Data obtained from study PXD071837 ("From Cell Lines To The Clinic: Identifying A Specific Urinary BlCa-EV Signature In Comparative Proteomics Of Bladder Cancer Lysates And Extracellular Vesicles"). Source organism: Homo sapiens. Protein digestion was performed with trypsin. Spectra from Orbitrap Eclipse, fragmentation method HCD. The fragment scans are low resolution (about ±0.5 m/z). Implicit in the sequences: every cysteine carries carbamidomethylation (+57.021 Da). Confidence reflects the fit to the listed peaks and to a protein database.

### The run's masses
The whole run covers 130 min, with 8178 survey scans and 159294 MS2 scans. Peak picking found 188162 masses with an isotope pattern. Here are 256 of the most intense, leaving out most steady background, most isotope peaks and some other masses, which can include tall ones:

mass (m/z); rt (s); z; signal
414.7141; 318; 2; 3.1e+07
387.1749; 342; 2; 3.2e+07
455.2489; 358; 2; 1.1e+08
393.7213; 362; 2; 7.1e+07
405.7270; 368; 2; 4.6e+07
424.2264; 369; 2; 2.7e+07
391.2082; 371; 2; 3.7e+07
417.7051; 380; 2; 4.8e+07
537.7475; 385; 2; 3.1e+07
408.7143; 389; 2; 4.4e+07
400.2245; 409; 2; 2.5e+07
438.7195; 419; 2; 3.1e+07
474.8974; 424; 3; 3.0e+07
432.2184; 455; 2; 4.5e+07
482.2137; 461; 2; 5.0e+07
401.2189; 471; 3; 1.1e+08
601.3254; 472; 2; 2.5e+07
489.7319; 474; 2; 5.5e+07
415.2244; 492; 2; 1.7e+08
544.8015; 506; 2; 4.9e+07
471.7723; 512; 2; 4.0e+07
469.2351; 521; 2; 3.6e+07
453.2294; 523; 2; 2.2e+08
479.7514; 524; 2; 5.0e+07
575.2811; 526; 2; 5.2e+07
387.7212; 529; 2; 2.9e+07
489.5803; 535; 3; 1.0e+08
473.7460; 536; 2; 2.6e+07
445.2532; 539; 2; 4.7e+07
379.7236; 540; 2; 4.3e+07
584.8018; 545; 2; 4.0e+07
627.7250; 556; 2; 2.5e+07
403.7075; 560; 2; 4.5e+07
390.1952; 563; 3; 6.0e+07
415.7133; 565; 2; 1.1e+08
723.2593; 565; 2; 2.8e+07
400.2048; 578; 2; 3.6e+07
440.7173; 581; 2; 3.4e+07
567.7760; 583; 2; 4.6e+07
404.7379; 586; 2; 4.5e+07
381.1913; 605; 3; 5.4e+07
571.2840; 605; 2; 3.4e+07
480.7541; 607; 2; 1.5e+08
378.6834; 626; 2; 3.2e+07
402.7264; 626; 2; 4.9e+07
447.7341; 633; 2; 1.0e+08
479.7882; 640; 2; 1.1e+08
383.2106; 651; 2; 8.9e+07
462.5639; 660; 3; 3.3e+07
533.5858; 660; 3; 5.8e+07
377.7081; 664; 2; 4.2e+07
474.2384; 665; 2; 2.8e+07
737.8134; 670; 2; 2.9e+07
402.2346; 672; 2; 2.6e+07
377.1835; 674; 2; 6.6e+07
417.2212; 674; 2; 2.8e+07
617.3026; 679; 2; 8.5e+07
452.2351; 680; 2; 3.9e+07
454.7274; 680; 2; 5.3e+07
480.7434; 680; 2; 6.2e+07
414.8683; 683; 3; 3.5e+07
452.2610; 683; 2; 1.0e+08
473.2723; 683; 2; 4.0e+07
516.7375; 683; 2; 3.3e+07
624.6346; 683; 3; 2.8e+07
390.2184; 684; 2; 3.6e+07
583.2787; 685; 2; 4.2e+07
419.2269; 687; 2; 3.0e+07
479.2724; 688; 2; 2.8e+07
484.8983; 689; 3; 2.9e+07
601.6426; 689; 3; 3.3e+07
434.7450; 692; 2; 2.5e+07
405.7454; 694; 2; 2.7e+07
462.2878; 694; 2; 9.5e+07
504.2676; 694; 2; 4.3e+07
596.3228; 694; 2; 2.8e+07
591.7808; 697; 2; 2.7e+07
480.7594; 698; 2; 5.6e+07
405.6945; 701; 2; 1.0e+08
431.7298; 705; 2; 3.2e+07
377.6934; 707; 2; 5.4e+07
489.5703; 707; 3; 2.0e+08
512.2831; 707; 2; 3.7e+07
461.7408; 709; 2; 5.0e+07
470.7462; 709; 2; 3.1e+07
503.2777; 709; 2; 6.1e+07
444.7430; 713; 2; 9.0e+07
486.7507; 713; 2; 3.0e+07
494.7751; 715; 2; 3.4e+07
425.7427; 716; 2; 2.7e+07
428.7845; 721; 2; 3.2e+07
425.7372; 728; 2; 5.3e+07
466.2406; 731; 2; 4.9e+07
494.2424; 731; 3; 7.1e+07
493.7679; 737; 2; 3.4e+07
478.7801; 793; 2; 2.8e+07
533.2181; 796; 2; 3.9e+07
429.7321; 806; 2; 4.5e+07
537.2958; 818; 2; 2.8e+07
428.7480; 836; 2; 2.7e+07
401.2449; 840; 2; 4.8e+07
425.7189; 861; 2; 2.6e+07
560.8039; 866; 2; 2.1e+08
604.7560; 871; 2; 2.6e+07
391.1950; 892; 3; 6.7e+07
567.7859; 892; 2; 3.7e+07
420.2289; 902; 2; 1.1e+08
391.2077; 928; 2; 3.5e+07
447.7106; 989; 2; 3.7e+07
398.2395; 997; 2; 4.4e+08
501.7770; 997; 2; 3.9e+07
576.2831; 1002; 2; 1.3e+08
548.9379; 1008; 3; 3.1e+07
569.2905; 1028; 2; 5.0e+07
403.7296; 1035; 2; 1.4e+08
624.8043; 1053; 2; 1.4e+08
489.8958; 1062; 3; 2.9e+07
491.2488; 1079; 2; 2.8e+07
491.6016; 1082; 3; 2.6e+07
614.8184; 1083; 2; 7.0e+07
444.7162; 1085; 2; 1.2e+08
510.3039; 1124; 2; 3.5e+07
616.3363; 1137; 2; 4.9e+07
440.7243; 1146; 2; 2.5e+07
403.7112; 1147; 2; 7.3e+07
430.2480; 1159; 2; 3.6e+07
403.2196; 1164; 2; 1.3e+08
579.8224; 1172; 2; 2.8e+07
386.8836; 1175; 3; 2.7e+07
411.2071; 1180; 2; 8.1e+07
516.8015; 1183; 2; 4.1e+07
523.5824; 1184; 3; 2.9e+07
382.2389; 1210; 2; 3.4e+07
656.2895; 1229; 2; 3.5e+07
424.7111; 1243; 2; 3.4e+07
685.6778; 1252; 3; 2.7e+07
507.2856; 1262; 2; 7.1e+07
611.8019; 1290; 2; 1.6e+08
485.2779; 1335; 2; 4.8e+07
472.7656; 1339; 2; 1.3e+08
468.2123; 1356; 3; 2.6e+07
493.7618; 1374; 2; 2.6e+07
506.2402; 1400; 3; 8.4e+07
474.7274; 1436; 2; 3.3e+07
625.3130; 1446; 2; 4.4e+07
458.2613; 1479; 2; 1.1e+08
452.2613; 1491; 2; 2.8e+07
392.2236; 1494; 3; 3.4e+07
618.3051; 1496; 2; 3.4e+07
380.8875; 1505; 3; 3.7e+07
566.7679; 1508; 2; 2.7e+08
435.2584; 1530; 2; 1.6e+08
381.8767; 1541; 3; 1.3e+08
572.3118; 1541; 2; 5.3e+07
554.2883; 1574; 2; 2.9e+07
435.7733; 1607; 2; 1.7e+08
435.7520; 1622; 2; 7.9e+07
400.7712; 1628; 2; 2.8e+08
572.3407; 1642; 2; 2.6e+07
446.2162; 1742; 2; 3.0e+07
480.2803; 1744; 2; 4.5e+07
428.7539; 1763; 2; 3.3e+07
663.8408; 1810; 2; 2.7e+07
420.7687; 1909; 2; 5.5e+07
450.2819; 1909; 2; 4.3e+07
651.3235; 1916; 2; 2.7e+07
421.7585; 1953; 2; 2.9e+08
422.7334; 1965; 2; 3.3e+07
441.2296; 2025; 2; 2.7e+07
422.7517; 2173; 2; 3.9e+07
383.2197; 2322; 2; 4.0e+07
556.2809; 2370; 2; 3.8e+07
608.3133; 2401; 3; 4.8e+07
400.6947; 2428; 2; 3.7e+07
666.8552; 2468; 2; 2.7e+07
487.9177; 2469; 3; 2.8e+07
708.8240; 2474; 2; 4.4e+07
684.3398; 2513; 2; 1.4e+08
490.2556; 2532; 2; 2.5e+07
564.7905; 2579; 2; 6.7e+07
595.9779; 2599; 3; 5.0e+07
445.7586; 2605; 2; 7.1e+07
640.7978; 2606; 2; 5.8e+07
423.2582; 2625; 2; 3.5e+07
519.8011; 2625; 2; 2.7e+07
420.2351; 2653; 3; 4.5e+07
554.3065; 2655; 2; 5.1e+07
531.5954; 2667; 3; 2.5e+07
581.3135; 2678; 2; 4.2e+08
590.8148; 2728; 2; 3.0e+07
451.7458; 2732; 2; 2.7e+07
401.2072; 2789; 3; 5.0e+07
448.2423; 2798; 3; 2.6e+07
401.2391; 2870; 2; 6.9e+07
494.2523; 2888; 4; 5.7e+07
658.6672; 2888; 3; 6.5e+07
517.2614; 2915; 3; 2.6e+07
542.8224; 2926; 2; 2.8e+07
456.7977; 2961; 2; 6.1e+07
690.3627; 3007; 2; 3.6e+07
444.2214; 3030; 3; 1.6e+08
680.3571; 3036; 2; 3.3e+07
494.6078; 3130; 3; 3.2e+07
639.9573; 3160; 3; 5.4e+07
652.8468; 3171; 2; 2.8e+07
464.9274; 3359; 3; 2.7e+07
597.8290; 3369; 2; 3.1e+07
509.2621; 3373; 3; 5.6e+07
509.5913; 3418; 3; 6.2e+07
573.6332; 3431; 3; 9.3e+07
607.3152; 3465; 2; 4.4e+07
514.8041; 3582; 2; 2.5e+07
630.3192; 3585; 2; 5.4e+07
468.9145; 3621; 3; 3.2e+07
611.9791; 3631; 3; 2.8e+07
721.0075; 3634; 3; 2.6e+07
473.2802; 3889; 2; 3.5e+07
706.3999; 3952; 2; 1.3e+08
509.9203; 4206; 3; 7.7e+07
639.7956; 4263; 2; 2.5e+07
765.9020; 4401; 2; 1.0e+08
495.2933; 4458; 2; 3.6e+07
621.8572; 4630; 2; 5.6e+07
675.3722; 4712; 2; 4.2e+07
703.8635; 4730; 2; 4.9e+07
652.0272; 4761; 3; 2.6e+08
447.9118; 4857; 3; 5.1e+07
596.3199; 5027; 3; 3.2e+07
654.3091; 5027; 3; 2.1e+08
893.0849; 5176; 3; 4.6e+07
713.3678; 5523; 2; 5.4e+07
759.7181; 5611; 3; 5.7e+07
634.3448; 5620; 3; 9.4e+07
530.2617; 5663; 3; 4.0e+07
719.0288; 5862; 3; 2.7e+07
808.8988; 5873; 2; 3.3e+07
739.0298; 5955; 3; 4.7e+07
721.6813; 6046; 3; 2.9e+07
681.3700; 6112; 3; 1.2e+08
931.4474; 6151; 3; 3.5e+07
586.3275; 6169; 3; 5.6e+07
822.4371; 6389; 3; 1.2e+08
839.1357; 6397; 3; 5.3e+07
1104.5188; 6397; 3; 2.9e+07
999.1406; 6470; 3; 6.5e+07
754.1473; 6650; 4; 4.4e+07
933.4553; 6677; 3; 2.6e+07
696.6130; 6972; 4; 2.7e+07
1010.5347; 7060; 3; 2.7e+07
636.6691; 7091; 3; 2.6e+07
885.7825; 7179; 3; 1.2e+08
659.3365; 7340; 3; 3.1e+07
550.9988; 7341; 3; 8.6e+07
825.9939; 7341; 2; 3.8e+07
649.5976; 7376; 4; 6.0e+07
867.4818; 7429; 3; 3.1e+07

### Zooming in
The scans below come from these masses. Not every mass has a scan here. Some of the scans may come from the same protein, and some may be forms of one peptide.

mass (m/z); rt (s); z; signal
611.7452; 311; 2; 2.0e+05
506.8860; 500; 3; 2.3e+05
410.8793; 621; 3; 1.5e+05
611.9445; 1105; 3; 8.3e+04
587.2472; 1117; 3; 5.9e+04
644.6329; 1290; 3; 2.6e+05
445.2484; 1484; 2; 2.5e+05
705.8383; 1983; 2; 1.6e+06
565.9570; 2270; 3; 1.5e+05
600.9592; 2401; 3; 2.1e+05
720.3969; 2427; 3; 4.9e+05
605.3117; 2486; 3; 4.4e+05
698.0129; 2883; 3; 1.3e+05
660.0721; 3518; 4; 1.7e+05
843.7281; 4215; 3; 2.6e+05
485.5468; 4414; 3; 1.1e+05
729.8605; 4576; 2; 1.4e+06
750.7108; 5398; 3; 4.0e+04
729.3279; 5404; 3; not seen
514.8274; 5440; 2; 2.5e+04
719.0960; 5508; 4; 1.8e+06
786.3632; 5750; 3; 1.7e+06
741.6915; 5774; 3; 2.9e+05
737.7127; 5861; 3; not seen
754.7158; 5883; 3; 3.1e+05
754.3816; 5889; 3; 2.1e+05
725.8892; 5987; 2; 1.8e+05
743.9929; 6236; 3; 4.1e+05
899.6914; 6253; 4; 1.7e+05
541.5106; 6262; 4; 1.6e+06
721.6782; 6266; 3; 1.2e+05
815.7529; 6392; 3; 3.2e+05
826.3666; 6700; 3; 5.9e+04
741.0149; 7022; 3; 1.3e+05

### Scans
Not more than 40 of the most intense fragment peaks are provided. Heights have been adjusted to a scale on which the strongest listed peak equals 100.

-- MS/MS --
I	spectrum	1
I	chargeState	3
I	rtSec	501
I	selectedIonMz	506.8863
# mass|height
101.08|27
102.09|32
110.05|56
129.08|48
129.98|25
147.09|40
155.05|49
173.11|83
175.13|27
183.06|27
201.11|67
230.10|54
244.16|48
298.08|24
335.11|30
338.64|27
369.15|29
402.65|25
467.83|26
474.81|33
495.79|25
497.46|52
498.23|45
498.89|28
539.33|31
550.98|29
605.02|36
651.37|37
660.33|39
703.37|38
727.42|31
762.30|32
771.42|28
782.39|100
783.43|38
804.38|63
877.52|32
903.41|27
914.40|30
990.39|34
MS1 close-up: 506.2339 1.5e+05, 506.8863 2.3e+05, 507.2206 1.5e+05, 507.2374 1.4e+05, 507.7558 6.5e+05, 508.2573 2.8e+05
Ion assignments:
- b2++, 101.08
- H immonium, 110.05
- a2+, 173.11
- y1+, 175.13
- b2-H2O+, 183.06
- b2+, 201.11
- a3+, 244.16
- y2+, 335.11
- y6++, 402.65
- y8++, 495.79
- y9-H2O++, 550.98
- y5+, 703.37
- y6+, 804.38
- y7+, 903.41
- y8+, 990.39
Proposed sequence: AEAEQSVTCAHCR
Estimated probability: 99%
Next best: n/a

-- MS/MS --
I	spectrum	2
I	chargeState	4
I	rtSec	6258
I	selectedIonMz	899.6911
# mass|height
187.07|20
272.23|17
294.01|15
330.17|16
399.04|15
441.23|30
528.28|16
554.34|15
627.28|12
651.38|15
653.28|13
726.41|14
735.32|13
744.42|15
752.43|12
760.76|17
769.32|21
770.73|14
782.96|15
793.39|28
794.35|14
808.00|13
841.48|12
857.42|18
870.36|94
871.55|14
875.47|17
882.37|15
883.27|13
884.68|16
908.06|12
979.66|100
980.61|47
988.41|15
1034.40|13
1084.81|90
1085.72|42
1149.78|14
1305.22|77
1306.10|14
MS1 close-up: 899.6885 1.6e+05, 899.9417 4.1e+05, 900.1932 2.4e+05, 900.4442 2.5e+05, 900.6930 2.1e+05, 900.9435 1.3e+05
Ion assignments:
- y2+, 272.23
- b5-H2O+, 528.28
- y9++, 554.34
- y11++, 651.38
- b7-H2O+, 744.42
- y6+, 793.39
- y6+ iso1, 794.35
- b8-H2O+, 857.42
- y23+++, 870.36
- b8+, 875.47
- y24+++ or b17-H2O++, 908.06
- y8+ or y17++, 979.66
- b9+, 988.41
- y19++, 1084.81
Proposed sequence: ETGEESEIIPTLEPLPPHEVPGHQSVFMNEPR
Estimated probability: 90%
Next best: n/a

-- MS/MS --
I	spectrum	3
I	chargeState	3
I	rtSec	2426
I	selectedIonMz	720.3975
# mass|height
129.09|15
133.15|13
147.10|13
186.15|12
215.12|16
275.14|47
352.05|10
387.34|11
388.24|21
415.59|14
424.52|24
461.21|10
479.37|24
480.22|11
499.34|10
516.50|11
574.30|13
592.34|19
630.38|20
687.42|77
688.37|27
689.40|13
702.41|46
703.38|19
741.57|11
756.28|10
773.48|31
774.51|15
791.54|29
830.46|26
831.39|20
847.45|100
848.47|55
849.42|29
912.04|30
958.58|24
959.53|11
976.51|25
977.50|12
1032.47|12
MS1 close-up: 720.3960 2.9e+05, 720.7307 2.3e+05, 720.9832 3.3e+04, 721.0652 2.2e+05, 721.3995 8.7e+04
Ion assignments:
- y1-H2O+, 129.09
- y1+, 147.10
- a2+, 215.12
- b4+, 499.34
- b12-H2O++, 592.34
- y9+, 958.58
- y9+ iso1, 959.53
Proposed sequence: IEQKTTLTASAGIAPNTMLAK
Estimated probability: 90%
Next best: n/a

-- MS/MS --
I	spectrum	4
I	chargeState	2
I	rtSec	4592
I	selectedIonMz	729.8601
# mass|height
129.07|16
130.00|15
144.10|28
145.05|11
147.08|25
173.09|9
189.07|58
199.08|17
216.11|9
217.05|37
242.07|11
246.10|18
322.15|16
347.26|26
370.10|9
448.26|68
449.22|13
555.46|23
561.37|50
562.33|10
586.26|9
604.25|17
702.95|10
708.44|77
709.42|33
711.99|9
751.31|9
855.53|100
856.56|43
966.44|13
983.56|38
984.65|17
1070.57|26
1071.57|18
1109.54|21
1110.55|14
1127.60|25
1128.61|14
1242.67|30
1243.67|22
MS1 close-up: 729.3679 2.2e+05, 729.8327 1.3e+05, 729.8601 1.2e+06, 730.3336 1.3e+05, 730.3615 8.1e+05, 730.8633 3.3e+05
Ion assignments:
- y1-H2O+, 129.07
- y1+, 147.08
- b2+, 173.09
- y2-H2O+, 242.07
- y5-H2O+, 604.25
- b7+, 708.44
- b7+ iso1, 709.42
- y6+, 751.31
Proposed sequence: GDGYVDTESKFLK
Estimated probability: 65%
Next best: n/a

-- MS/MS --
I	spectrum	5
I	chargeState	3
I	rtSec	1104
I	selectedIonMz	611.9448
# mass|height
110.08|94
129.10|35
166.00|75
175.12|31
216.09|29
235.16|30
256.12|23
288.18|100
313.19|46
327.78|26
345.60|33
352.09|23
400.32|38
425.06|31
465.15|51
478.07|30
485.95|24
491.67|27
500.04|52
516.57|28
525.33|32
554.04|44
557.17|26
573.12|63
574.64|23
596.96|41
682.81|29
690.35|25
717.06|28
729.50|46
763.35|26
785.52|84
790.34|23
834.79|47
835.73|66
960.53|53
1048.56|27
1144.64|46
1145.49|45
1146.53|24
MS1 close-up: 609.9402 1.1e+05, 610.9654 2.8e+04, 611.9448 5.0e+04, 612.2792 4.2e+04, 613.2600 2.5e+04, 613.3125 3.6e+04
Ion assignments:
- H immonium, 110.08
- b1+, 166.00
- y1+, 175.12
- a2+, 235.16
- y2+, 288.18
- b6++, 345.60
- b13+++ or b4+, 478.07
- y4+, 500.04
- b14+++, 516.57
- b15+++, 554.04
- b5-H2O+ or y15+++, 557.17
- y10++, 573.12
- b6+, 690.35
- y15++, 834.79
- y8+, 960.53
- y10+, 1144.64
Proposed sequence: (fo)-HPSKPDPSGECNPDLR
Estimated probability: 40%
Next best: n/a

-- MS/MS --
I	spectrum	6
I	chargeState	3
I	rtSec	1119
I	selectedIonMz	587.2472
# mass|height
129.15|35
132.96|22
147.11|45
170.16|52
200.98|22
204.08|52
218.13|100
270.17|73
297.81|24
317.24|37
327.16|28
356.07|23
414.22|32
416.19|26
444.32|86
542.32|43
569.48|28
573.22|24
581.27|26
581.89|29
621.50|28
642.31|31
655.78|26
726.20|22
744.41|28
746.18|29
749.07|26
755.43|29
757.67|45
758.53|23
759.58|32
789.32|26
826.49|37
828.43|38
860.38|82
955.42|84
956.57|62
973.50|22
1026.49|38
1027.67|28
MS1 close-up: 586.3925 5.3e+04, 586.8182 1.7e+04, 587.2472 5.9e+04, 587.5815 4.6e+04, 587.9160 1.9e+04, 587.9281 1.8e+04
Ion assignments:
- y1-H2O+, 129.15
- y1+, 147.11
- a2+, 218.13
- y11+++, 414.22
- y4+, 444.32
- y5+, 573.22
- precursor-H2O+++, 581.27
- y13-H2O++, 749.07
- y13++, 757.67
- y7+, 789.32
- y8+, 860.38
- y9+, 973.50
Proposed sequence: NMCDEHIASEEPAEK
Estimated probability: 98%
Next best: n/a

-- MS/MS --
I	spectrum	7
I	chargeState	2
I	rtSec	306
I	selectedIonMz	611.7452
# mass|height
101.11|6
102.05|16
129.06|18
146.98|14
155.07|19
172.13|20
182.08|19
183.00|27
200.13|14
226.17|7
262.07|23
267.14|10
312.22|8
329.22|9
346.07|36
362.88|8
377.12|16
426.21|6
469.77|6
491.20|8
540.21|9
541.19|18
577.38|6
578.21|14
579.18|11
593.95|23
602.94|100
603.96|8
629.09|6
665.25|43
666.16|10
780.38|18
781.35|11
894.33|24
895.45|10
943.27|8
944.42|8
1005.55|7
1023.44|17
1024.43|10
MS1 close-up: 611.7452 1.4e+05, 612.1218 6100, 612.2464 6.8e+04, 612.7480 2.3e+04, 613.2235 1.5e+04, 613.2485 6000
Ion assignments:
- a1+, 101.11
- y1-H2O+, 129.06
- y1+, 146.98
- a2+, 172.13
- b2-H2O+, 182.08
- b2-NH3+, 183.00
- b2+, 200.13
- y2+, 262.07
- b3-NH3+, 312.22
- b3+, 329.22
- y3+, 377.12
- b4-NH3+, 426.21
- y4+, 491.20
- b5-H2O+, 540.21
- b5-NH3+, 541.19
- y5+, 578.21
- precursor-H2O++, 602.94
- y6+, 665.25
- y6+ iso1, 666.16
- y7+, 780.38
- y7+ iso1, 781.35
- y8+, 894.33
- y8+ iso1, 895.45
- b9-H2O+, 943.27
- y9-H2O+, 1005.55
- y9+, 1023.44
- y9+ iso1, 1024.43
Proposed sequence: QAENDSSNDDK
Estimated probability: 99%
Next best: n/a

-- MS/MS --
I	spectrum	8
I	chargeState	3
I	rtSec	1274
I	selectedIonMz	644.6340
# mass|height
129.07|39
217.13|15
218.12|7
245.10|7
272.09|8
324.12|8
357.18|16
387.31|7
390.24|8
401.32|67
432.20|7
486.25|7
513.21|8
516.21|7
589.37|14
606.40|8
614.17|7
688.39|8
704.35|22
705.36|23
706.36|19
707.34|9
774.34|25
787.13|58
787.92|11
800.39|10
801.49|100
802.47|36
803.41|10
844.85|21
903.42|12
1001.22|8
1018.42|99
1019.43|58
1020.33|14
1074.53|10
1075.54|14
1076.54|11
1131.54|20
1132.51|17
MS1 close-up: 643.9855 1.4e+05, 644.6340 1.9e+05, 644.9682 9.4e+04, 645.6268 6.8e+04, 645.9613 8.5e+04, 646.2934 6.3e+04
Ion assignments:
- a1+ or y1-H2O+, 129.07
- b3+, 387.31
- y4+, 390.24
- y8++, 401.32
- b4+, 516.21
- y6+, 589.37
- y7+, 704.35
- b6+, 774.34
- y8+, 801.49
- y8+ iso1, 802.47
- b7+, 903.42
- b8+, 1018.42
- b8+ iso1, 1019.43
- b9+, 1131.54
- b9+ iso1, 1132.51
Proposed sequence: RTEEEEEDLPDAQTAAK
Estimated probability: 99%
Next best: n/a

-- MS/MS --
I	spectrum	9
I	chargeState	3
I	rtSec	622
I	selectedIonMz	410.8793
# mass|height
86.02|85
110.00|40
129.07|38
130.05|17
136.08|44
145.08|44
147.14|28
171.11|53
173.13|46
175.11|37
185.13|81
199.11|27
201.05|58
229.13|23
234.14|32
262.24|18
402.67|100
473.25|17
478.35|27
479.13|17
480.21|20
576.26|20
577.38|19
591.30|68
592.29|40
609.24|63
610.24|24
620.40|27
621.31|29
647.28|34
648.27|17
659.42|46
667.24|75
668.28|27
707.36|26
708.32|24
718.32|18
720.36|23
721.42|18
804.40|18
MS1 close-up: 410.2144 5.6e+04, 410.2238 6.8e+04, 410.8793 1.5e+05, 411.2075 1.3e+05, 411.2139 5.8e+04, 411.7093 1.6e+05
Ion assignments:
- H immonium, 110.00
- Y immonium, 136.08
- y2++, 145.08
- a2+, 171.11
- y1+, 175.11
- b2+, 199.11
- y7++, 402.67
- b6+, 621.31
- y6+, 667.24
- y6+ iso1, 668.28
- y7+, 804.40
Proposed sequence: VVVEHGTYGNR
Estimated probability: 99%
Next best: n/a

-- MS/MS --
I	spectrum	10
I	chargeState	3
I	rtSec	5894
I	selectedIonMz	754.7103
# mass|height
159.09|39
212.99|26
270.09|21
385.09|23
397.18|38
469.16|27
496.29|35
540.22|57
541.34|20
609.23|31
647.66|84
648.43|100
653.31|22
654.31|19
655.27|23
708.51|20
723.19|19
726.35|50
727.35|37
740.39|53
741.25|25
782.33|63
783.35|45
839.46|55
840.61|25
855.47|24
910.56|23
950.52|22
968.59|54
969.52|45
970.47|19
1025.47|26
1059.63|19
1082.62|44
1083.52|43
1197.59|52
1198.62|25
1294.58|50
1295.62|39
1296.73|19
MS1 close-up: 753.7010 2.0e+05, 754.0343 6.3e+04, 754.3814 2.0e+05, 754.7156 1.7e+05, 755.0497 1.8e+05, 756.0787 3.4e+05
Ion assignments:
- a2+, 159.09
- y3+, 397.18
- y4+, 496.29
- y5+, 609.23
- y12++, 647.66
- b6+, 655.27
- b7+, 726.35
- y6+, 740.39
- y6+ iso1, 741.25
- b8+, 839.46
- b8+ iso1, 840.61
- y8+, 910.56
- b9-H2O+, 950.52
- y9+, 1025.47
- y10+, 1082.62
- y11+, 1197.59
- y11+ iso1, 1198.62
- y12+, 1294.58
- y12+ iso1, 1295.62
Proposed sequence: SVPHYAAIEPDGN(deam)GLMIVSYK
Estimated probability: 98%
Next best: n/a

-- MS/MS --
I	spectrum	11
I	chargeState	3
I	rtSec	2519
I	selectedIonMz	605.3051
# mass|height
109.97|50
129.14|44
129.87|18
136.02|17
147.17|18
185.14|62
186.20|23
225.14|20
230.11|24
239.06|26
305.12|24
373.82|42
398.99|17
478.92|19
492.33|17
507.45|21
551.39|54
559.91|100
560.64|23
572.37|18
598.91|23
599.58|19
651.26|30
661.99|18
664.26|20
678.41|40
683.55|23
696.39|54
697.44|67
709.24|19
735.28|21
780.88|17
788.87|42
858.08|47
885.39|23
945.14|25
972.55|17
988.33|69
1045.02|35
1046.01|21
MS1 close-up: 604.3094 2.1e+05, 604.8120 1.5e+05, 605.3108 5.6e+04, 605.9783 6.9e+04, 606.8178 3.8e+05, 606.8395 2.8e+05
Ion assignments:
- H immonium, 109.97
- y1-H2O+, 129.14
- Y immonium, 136.02
- y1+, 147.17
- b2+, 239.06
- y3+, 305.12
- y9+++, 373.82
- b8++, 478.92
- y9++, 559.91
- precursor-H2O+++, 599.58
- b6+, 696.39
- y13++, 788.87
Proposed sequence: HTQTLDPYNRPWASK
Estimated probability: 90%
Next best: n/a

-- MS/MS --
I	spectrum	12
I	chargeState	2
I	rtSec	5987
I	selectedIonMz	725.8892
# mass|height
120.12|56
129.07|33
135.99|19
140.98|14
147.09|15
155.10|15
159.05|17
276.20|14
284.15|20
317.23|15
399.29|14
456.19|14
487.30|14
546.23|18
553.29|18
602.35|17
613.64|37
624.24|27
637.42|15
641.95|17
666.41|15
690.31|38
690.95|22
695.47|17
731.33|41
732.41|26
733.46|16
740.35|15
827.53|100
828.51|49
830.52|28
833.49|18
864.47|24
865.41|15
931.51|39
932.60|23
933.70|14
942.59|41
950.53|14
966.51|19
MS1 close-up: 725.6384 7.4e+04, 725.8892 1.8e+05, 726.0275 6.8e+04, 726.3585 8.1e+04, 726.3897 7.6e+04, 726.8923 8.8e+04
Ion assignments:
- y1-H2O+, 129.07
- a2+, 140.98
- y1+, 147.09
- W immonium, 159.05
- y3+, 317.23
- y6+, 546.23
- y12++, 613.64
- b6+, 624.24
- y13++, 641.95
- y14++, 690.31
- y9+, 827.53
- y9+ iso1, 828.51
- y10+, 942.59
Proposed sequence: APGPWDPLASAAGLK
Estimated probability: 99%
Next best: n/a

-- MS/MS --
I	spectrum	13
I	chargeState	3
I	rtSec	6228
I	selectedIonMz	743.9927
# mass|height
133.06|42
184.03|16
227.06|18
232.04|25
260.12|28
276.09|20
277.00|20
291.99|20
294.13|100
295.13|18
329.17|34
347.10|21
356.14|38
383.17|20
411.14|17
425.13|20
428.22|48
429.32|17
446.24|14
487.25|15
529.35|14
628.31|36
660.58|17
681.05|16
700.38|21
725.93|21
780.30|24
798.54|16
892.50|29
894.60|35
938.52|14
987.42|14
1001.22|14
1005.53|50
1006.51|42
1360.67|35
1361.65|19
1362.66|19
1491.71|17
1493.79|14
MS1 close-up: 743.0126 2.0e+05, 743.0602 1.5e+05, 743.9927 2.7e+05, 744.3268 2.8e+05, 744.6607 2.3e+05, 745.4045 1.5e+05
Ion assignments:
- a2+, 232.04
- b2+, 260.12
- y2-H2O+, 276.09
- y2+, 294.13
- b3-H2O+, 329.17
- b3+, 347.10
- y3+, 425.13
- b4-H2O+, 428.22
- b4-H2O+ iso1, 429.32
- b4+, 446.24
- y10++, 628.31
- b12-H2O++, 660.58
- b13++, 725.93
- y6+, 780.30
- b16-H2O++, 894.60
Proposed sequence: QMSVPGIFNPHEIPEEMCD
Estimated probability: 90%
Next best: n/a

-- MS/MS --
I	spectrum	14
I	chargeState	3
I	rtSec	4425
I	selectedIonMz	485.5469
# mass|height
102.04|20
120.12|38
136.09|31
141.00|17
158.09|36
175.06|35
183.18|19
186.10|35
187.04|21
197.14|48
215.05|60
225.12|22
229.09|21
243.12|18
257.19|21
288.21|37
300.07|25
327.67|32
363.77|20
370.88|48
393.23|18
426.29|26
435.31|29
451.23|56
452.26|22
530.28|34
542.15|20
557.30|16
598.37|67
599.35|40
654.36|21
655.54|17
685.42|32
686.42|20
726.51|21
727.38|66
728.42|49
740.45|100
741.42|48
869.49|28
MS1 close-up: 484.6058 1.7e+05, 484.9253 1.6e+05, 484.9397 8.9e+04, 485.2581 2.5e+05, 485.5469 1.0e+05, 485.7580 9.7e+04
Ion assignments:
- Y immonium, 136.09
- y2-H2O+, 186.10
- y7++, 363.77
- y12++, 542.15
- y7+, 726.51
Proposed sequence: GSGGGGGGGGQGSTNYGK
Estimated probability: 60%
Next best: n/a

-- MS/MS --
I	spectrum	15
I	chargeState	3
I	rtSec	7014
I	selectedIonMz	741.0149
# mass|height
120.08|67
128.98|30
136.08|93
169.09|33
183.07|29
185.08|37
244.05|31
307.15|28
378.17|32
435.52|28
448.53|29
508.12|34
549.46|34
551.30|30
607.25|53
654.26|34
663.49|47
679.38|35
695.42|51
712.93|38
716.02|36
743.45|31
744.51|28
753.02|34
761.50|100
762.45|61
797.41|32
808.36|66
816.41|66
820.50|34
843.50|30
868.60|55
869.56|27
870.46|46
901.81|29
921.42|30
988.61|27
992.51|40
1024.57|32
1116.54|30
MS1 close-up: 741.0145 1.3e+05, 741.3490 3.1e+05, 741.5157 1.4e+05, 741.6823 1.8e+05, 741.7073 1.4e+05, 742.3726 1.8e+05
Ion assignments:
- F immonium, 120.08
- Y immonium, 136.08
- b2-H2O+, 169.09
- y2+ or b3+, 244.05
- y9++, 549.46
- y5+, 607.25
- b14++, 743.45
- y17++ or b18++, 988.61
Proposed sequence: SVGCACPGCSSKSFKLYSPK isolated at M+1
Estimated probability: 55%
Next best: n/a

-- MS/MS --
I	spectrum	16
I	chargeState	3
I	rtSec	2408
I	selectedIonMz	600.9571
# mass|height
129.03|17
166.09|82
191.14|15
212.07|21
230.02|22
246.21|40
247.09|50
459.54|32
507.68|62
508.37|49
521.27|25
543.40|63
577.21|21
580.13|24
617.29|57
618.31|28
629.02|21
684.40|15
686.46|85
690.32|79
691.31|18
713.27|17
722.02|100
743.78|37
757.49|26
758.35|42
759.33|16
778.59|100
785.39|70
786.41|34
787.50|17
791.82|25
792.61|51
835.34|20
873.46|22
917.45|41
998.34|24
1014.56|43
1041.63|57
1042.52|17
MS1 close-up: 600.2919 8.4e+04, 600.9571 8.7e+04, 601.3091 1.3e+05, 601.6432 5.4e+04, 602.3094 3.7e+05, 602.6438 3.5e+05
Ion assignments:
- a2+, 191.14
- y2+, 246.21
- y5+, 577.21
- y10++, 580.13
- y11-H2O++, 629.02
- y12++, 686.46
- y6+, 690.32
- y6+ iso1, 691.31
- y13++, 743.78
- b14++, 778.59
- y14++, 791.82
- y15++, 835.34
- b9+, 998.34
Proposed sequence: MSPNPDREAILESDAR
Estimated probability: 99%
Next best: n/a

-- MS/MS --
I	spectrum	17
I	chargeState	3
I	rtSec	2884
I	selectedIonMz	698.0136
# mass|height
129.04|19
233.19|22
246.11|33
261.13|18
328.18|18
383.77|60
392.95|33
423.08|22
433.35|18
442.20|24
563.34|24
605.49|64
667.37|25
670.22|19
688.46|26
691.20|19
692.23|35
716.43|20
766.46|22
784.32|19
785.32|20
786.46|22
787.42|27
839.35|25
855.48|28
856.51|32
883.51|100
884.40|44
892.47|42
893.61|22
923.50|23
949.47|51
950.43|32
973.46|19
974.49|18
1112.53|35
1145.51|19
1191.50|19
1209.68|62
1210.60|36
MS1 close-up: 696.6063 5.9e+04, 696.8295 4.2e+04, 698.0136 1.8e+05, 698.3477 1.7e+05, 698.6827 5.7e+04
Ion assignments:
- y1-H2O+, 129.04
- y2+, 261.13
- b6++, 392.95
- b11+++ or b7-H2O++, 433.35
- b7++, 442.20
- b9-H2O++, 563.34
- y11++, 605.49
- y6+, 667.37
- precursor-H2O+++, 692.23
- b6-H2O+, 766.46
- b6+, 784.32
- a7+, 855.48
- b7+, 883.51
- b7+ iso1, 884.40
- y8+, 892.47
- y8+ iso1, 893.61
- y9+, 949.47
- y9+ iso1, 950.43
- b17++, 973.46
- y10+, 1112.53
- y11+, 1209.68
- y11+ iso1, 1210.60
Proposed sequence: ERHPYTVPYGPQGVYSNK
Estimated probability: 99%
Next best: n/a

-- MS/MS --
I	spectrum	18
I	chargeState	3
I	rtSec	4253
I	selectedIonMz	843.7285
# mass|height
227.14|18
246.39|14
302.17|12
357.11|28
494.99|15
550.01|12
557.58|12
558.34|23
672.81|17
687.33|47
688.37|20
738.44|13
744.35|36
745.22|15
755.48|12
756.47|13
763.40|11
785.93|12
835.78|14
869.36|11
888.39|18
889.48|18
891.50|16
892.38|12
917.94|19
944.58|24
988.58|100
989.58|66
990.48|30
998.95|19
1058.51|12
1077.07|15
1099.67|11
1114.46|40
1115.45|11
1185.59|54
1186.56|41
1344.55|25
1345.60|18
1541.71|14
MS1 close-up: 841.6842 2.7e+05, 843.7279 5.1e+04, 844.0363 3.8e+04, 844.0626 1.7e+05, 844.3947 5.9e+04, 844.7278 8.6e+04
Ion assignments:
- y9++, 494.99
- b12++, 557.58
- y12++, 672.81
- y6+, 687.33
- y6+ iso1, 688.37
- b8+, 744.35
- b8+ iso1, 745.22
- b10+, 888.39
- y8+, 891.50
- y9+, 988.58
- y9+ iso1, 989.58
- b12+, 1114.46
- b12+ iso1, 1115.45
- b13+, 1185.59
- b13+ iso1, 1186.56
- y12+, 1344.55
- y12+ iso1, 1345.60
- b16+, 1541.71
Proposed sequence: GASDRDAASGPEAPMQPGFPENLSK
Estimated probability: 90%
Next best: n/a

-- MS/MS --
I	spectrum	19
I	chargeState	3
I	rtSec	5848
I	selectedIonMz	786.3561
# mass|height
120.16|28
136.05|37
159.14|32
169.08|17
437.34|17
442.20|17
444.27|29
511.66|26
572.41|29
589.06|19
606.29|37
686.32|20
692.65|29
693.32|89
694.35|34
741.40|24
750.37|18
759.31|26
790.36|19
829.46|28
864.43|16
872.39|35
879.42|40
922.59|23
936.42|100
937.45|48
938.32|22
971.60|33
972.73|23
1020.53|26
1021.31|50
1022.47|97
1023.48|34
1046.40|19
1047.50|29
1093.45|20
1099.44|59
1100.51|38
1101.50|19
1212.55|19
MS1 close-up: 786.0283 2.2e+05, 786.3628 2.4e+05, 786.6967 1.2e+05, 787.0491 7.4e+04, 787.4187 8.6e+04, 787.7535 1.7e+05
Ion assignments:
- Y immonium, 136.05
- W immonium, 159.14
- y5+, 606.29
- y6+, 693.32
- y6+ iso1, 694.35
- b7-H2O+, 741.40
- b7+, 759.31
- b8+, 872.39
- y7+, 879.42
- y8+, 936.42
- y8+ iso1, 937.45
- b9+, 971.60
- b9+ iso1, 972.73
- y9+, 1099.44
- y9+ iso1, 1100.51
Proposed sequence: LTESPCALVASQ(deam)YGWSGNMER
Estimated probability: 40%
Next best: n/a

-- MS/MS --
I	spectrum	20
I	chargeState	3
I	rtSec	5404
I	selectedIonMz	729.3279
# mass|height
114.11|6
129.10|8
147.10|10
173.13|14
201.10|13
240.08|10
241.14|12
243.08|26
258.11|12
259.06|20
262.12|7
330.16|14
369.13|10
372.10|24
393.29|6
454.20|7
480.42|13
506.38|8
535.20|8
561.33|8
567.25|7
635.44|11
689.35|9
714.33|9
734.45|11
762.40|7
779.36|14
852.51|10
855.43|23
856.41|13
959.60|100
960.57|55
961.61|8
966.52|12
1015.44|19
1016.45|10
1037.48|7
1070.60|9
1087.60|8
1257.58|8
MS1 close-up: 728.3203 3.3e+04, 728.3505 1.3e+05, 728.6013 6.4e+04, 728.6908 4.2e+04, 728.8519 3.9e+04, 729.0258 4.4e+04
Ion assignments:
- b2-H2O+, 240.08
- b2-NH3+, 241.14
- b2+, 258.11
- y7++, 259.06
- b4+, 372.10
- y22+++, 567.25
- y14+, 1015.44
- y14+ iso1, 1016.45
Proposed sequence: QEGGGGRGGWGGGGGGGGRGGGGGGGGR isolated at M+1
Estimated probability: 30%
Next best: n/a

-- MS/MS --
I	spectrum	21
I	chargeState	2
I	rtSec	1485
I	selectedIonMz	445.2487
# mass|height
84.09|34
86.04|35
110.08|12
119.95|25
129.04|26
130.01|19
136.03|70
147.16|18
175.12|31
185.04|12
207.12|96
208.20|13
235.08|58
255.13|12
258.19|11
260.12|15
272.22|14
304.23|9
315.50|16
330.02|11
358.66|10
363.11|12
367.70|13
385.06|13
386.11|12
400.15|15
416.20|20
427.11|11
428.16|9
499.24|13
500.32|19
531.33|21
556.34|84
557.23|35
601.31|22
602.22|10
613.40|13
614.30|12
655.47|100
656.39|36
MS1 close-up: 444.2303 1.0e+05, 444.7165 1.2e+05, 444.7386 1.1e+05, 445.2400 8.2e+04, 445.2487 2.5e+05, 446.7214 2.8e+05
Ion assignments:
- L/I immonium, 86.04
- Y immonium, 136.03
- y1+, 175.12
- a2+, 207.12
- b2+, 235.08
- y2-NH3+, 255.13
- y2+, 272.22
- y4+, 499.24
- y5+, 556.34
- y5+ iso1, 557.23
- b6-NH3+, 601.31
- b6-NH3+ iso1, 602.22
- y6+, 655.47
- y6+ iso1, 656.39
Proposed sequence: AYVGNLPR
Estimated probability: 99%
Next best: n/a

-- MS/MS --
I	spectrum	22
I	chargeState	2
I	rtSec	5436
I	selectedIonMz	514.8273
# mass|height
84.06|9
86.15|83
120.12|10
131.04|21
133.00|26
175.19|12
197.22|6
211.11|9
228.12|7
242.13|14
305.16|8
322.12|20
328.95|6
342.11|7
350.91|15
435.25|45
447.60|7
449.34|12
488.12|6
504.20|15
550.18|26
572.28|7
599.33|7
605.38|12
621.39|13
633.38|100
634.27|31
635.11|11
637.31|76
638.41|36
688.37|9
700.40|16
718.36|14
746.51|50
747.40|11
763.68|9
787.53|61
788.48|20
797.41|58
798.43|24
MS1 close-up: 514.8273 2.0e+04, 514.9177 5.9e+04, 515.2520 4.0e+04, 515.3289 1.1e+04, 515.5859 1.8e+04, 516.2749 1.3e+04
Ion assignments:
- y1+, 175.19
- b2+, 242.13
- b3+, 328.95
- y6++, 350.91
- y4+, 488.12
- y6+, 700.40
- y7+, 787.53
- y7+ iso1, 788.48
Proposed sequence: IQSLVSILR
Estimated probability: 95%
Next best: n/a

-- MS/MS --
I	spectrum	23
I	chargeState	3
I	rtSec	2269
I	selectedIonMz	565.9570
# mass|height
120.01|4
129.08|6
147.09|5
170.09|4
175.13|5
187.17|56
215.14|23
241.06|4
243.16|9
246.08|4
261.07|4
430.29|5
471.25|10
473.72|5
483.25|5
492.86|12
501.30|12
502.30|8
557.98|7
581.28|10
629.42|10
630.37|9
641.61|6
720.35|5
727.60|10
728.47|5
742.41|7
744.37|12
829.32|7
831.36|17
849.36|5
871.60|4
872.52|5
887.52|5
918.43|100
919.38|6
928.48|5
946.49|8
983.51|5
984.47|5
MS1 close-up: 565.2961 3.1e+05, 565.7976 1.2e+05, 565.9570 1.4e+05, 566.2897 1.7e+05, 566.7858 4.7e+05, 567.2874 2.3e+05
Ion assignments:
- y1-H2O+, 129.08
- y1+, 147.09
- a2+, 215.14
- b2+, 243.16
- y2+, 261.07
- y4+, 471.25
- b9++, 492.86
- y5-H2O+, 581.28
- y11++, 641.61
- y13++, 727.60
- b7-H2O+, 742.41
- b8-H2O+, 829.32
- y7+, 849.36
Proposed sequence: LETADETSHLQPLNK
Estimated probability: 99%
Next best: n/a

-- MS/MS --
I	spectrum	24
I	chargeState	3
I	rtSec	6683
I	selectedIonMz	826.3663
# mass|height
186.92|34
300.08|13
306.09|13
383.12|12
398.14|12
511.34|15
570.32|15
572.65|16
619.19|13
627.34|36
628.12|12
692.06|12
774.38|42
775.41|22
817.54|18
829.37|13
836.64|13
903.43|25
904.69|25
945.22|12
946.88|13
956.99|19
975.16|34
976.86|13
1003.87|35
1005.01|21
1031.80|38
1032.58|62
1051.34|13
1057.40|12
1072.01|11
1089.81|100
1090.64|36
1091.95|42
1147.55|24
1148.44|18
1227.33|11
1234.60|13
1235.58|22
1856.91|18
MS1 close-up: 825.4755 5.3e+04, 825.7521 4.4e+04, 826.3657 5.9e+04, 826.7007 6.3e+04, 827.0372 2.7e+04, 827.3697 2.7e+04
Ion assignments:
- b2+, 186.92
- b3+, 300.08
- b4-NH3+, 398.14
- y4+, 570.32
- y5+, 627.34
- y6+, 774.38
- y6+ iso1, 775.41
- y13++, 817.54
- y7+, 903.43
- y17++, 946.88
- y18++, 975.16
- y19++, 1003.87
- y20++, 1031.80
- y21++, 1089.81
- y9+, 1147.55
- y9+ iso1, 1148.44
- y10+, 1234.60
Proposed sequence: EGLN(deam)GGGGGGSHFDSPFEFGFTFR
Estimated probability: 90%
Next best: n/a

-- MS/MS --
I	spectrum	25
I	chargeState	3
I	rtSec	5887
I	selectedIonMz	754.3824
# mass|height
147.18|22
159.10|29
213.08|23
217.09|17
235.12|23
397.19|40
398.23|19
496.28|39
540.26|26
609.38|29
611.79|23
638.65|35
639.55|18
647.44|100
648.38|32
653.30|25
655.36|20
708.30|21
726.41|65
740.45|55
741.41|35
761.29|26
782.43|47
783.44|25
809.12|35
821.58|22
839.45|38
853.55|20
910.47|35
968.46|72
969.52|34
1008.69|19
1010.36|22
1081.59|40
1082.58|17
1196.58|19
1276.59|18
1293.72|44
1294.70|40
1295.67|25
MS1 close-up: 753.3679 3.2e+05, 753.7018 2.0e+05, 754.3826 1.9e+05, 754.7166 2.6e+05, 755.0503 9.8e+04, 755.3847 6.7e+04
Compared with scan 10, the neutral mass is about 0.98 Da lighter. The peaks in common include scan 10's b6+, b7+, y3+, y4+, y5+, y6+, y8+ and y12++.
Ion assignments:
- y1+, 147.18
- a2+, 159.10
- y3+, 397.19
- y4+, 496.28
- y5+, 609.38
- y12++, 647.44
- b6+, 655.36
- b7-H2O+, 708.30
- b7+, 726.41
- y6+, 740.45
- b15++, 761.29
- b8+ or y16++, 839.45
- y7+, 853.55
- y8+, 910.47
- b9+, 968.46
- b9+ iso1, 969.52
- y10+, 1081.59
- y10+ iso1, 1082.58
- y11+, 1196.58
- y12-NH3+, 1276.59
- y12+, 1293.72
- y12+ iso1, 1294.70
Proposed sequence: SVPHYAAIEPDGNGLMIVSYK
Estimated probability: 99%
Next best: n/a

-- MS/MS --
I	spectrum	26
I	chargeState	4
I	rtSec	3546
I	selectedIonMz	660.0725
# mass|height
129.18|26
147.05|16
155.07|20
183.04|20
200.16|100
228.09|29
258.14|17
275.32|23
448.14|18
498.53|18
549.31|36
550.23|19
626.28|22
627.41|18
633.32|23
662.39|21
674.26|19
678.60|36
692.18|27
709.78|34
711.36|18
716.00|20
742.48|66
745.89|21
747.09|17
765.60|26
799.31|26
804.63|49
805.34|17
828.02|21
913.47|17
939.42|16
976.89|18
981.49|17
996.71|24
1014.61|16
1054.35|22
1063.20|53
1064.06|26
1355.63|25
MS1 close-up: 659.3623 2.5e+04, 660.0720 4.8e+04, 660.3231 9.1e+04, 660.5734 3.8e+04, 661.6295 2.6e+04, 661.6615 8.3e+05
Ion assignments:
- y1-H2O+, 129.18
- y1+, 147.05
- a2+, 200.16
- b2+, 228.09
- y4+, 448.14
- b12-NH3++ or b12-H2O++, 633.32
- y6-NH3+, 674.26
- y12++, 678.60
- y13++, 742.48
- b14-H2O++, 745.89
- y14++, 799.31
- y8-H2O+, 939.42
- y17++, 976.89
- y9+, 1014.61
- y19++, 1063.20
- y12+, 1355.63
Proposed sequence: NIDGIGDQEVIKPEN(deam)GEHQDSTLK
Estimated probability: 95%
Next best: n/a

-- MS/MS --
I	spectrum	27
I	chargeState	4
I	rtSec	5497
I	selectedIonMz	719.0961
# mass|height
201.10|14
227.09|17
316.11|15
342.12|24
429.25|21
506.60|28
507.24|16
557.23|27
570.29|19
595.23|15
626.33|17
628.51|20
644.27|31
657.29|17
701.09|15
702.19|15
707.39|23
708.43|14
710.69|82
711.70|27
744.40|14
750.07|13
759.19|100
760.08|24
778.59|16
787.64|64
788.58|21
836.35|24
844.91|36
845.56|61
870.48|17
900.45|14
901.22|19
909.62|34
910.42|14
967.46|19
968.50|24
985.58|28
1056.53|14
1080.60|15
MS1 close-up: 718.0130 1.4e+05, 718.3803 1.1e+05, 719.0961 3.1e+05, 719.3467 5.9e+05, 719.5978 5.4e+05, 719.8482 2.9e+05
Ion assignments:
- y2-NH3+, 201.10
- b4+, 429.25
- y14+++, 506.60
- b5+, 557.23
- y6+, 570.29
- b6-H2O+, 626.33
- b6+, 644.27
- y7+, 707.39
- y13++, 710.69
- y14-H2O++, 750.07
- y14++, 759.19
- y15-H2O++, 778.59
- y15++, 787.64
- y16++, 844.91
- b8+, 870.48
- y17-H2O++, 900.45
- y17++, 909.62
- y9+, 967.46
- b10+, 1056.53
- y10+, 1080.60
Proposed sequence: IGEEQSPEDAEDGPPELLFIHGGHTAK
Estimated probability: 99%
Next best: n/a

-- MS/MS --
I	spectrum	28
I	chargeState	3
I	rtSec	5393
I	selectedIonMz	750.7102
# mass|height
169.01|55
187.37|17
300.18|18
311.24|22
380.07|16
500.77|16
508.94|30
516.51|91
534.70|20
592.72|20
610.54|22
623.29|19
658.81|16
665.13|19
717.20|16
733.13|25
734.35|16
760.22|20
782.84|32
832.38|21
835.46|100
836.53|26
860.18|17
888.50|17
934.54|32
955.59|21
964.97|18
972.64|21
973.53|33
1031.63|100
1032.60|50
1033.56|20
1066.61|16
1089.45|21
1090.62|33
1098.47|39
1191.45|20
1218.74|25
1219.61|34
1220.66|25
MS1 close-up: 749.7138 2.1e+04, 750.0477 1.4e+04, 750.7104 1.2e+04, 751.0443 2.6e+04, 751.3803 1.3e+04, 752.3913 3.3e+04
Ion assignments:
- b2-NH3+, 169.01
- y5++, 311.24
- b4+, 380.07
- y9++, 516.51
- b12++, 610.54
- b13++, 658.81
- b7+, 733.13
- y7+, 835.46
- y7+ iso1, 836.53
- y8+, 934.54
- y9+, 1031.63
- y9+ iso1, 1032.60
- b12+, 1219.61
- b12+ iso1, 1220.66
Proposed sequence: ANGHPQQNGEGEPVTLFEVVK
Estimated probability: 99%
Next best: n/a

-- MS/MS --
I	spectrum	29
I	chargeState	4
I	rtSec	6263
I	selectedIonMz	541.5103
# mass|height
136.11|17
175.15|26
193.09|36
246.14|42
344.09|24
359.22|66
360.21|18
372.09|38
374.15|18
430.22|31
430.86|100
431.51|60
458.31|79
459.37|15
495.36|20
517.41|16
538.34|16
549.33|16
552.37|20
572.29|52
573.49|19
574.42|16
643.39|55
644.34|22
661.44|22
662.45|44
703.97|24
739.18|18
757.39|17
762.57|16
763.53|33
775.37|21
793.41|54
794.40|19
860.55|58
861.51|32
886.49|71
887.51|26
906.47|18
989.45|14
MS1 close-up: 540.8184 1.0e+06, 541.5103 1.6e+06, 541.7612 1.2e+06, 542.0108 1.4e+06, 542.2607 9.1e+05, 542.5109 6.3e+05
Ion assignments:
- y1+, 175.15
- b3+, 344.09
- y8++, 430.86
- y4+, 458.31
- y4+ iso1, 459.37
- b5+, 572.29
- b12-H2O++, 643.39
- b14++, 739.18
- y8+, 860.55
- y8+ iso1, 861.51
Proposed sequence: DVELDFNNVAADSSLDSVPR
Estimated probability: 90%
Next best: n/a

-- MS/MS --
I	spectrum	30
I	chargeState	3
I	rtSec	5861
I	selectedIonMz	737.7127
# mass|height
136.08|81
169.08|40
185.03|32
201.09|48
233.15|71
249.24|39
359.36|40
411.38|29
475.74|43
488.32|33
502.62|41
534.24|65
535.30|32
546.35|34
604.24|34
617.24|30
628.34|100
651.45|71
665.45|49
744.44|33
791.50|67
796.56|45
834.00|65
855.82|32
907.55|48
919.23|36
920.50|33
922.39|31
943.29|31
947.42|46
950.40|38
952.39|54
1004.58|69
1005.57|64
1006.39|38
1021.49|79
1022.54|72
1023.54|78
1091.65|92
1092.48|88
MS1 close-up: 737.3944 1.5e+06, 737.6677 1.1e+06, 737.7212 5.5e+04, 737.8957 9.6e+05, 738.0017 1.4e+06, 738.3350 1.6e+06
Ion assignments:
- Y immonium, 136.08
- b9++, 475.74
- y4+, 488.32
- b5+, 534.24
- y9++, 546.35
- b12++, 604.24
- b6+, 665.45
- y6+, 744.44
- y7+, 907.55
- b9+, 950.40
- y8+, 1004.58
- b10+, 1021.49
- y9+, 1091.65
Proposed sequence: (fo)-LGHVVMGNNAVSPYQQVIEK
Estimated probability: 45%
Next best: n/a

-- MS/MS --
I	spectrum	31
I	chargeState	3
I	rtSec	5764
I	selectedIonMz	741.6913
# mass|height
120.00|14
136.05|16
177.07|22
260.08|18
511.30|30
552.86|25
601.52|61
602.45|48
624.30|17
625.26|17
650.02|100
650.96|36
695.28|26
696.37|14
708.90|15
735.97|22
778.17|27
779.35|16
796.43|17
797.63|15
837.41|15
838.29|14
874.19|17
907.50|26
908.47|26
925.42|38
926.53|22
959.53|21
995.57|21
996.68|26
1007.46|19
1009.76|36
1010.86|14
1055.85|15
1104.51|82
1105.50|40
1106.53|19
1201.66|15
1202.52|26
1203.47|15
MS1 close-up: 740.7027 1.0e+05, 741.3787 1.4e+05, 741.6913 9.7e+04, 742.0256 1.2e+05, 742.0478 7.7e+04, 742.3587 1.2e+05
Ion assignments:
- b4+, 511.30
- y9++, 552.86
- y10++, 601.52
- b5+, 624.30
- y11++, 650.02
- b6+, 695.28
- b6+ iso1, 696.37
- b7+, 796.43
- y6+, 837.41
- b8-H2O+, 907.50
- b8+, 925.42
- b8+ iso1, 926.53
- y8+, 1007.46
- y9+, 1104.51
- y9+ iso1, 1105.50
- y10+, 1201.66
Proposed sequence: ELHMLATEPPPGITCWQDK
Estimated probability: 99%
Next best: n/a

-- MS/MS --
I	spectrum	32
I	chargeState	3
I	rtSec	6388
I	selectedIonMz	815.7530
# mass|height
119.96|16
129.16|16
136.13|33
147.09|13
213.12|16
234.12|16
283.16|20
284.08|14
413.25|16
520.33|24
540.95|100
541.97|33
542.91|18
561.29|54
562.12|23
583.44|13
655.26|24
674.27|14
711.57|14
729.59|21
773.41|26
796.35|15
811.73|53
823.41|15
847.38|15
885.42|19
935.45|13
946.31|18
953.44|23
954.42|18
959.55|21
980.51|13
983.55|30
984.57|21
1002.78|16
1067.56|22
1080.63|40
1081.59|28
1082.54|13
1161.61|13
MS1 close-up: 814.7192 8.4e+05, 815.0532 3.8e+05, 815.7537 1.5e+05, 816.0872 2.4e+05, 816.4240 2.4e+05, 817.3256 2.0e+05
Ion assignments:
- y1-H2O+, 129.16
- y1+, 147.09
- y2+, 234.12
- y10++, 540.95
- y5+, 561.29
- y5+ iso1, 562.12
- b11++, 583.44
- y6+, 674.27
- y7+, 773.41
- b8-NH3+, 823.41
- b9-H2O+, 935.45
- b9+, 953.44
- b9+ iso1, 954.42
- y9+, 983.55
- y9+ iso1, 984.57
- y10+, 1080.63
- y10+ iso1, 1081.59
Proposed sequence: GLQPGEEELPDISPPIVIPDDSK
Estimated probability: 90%
Next best: n/a

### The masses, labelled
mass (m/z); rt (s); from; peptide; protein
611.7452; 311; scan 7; QAENDSSNDDK; SRRT
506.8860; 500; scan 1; AEAEQSVTCAHCR; ZZEF1
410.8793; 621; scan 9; VVVEHGTYGNR; DTD2
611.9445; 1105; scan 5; (fo)-HPSKPDPSGECNPDLR (only a guess); RBBP4, if the peptide is right
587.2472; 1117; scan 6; NMCDEHIASEEPAEK; CLCN6
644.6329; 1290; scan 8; RTEEEEEDLPDAQTAAK; RGS10
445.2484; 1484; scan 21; AYVGNLPR; USP13
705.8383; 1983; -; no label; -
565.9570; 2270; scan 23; LETADETSHLQPLNK; ZZEF1
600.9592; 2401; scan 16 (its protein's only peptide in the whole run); MSPNPDREAILESDAR; TTC21B (rests on one peptide)
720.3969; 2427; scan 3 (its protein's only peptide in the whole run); IEQKTTLTASAGIAPNTMLAK; POLK (rests on one peptide)
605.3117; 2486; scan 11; HTQTLDPYNRPWASK; ZNF318
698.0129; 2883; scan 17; ERHPYTVPYGPQGVYSNK; PTPN14
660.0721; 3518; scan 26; NIDGIGDQEVIKPEN(deam)GEHQDSTLK; UBR7
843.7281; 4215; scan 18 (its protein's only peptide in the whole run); GASDRDAASGPEAPMQPGFPENLSK; ADO (rests on one peptide)
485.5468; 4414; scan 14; GSGGGGGGGGQGSTNYGK (uncertain); a variant or close relative of HNRNPAB, if the peptide is right
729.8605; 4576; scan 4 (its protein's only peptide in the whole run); GDGYVDTESKFLK (uncertain); SELENOW, if the peptide is right (rests on one peptide)
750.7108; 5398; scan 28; ANGHPQQNGEGEPVTLFEVVK; STAG1
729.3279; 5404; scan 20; QEGGGGRGGWGGGGGGGGRGGGGGGGGR isolated at M+1 (only a guess); FAM98B, if the peptide is right
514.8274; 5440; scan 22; IQSLVSILR; CLCN6
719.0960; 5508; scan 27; IGEEQSPEDAEDGPPELLFIHGGHTAK; RBBP4
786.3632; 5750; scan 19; LTESPCALVASQ(deam)YGWSGNMER (only a guess); HSP90B1, if the peptide is right
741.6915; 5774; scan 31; ELHMLATEPPPGITCWQDK; UBE2T
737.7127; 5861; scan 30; (fo)-LGHVVMGNNAVSPYQQVIEK (only a guess); EIF3E, if the peptide is right
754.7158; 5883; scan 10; SVPHYAAIEPDGN(deam)GLMIVSYK; NUDCD1
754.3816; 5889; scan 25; SVPHYAAIEPDGNGLMIVSYK; NUDCD1
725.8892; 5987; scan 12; APGPWDPLASAAGLK; DNAJB6
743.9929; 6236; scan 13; QMSVPGIFNPHEIPEEMCD; XPO1
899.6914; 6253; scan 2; ETGEESEIIPTLEPLPPHEVPGHQSVFMNEPR; CPSF2
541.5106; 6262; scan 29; DVELDFNNVAADSSLDSVPR; TTC41P
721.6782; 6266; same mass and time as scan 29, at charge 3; DVELDFNNVAADSSLDSVPR; TTC41P
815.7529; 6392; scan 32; GLQPGEEELPDISPPIVIPDDSK; USP13
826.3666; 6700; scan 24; EGLN(deam)GGGGGGSHFDSPFEFGFTFR; DNAJB6
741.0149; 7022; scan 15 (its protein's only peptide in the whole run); SVGCACPGCSSKSFKLYSPK isolated at M+1 (uncertain); LDB1, if the peptide is right (rests on one peptide)

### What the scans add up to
- Scans 1 and 23: 2 peptides of Zinc finger ZZ-type and EF-hand domain-containing protein 1 (ZZEF1, O43149). These scans cover residues 708-720 and 1444-1458 of its 2961 residues.
- Scans 6 and 22: 2 peptides of H(+)/Cl(-) exchange transporter 6 (CLCN6, P51797). These scans cover residues 618-626 and 688-702 of its 869 residues.
- Scans 12 and 24: 2 peptides of DnaJ homolog subfamily B member 6 (DNAJB6, O75190). These scans cover residues 71-94 and 288-302 of its 326 residues.
- Scans 21 and 32: 2 peptides of Ubiquitin carboxyl-terminal hydrolase 13 (USP13, Q92995). These scans cover residues 363-370 and 618-640 of its 863 residues.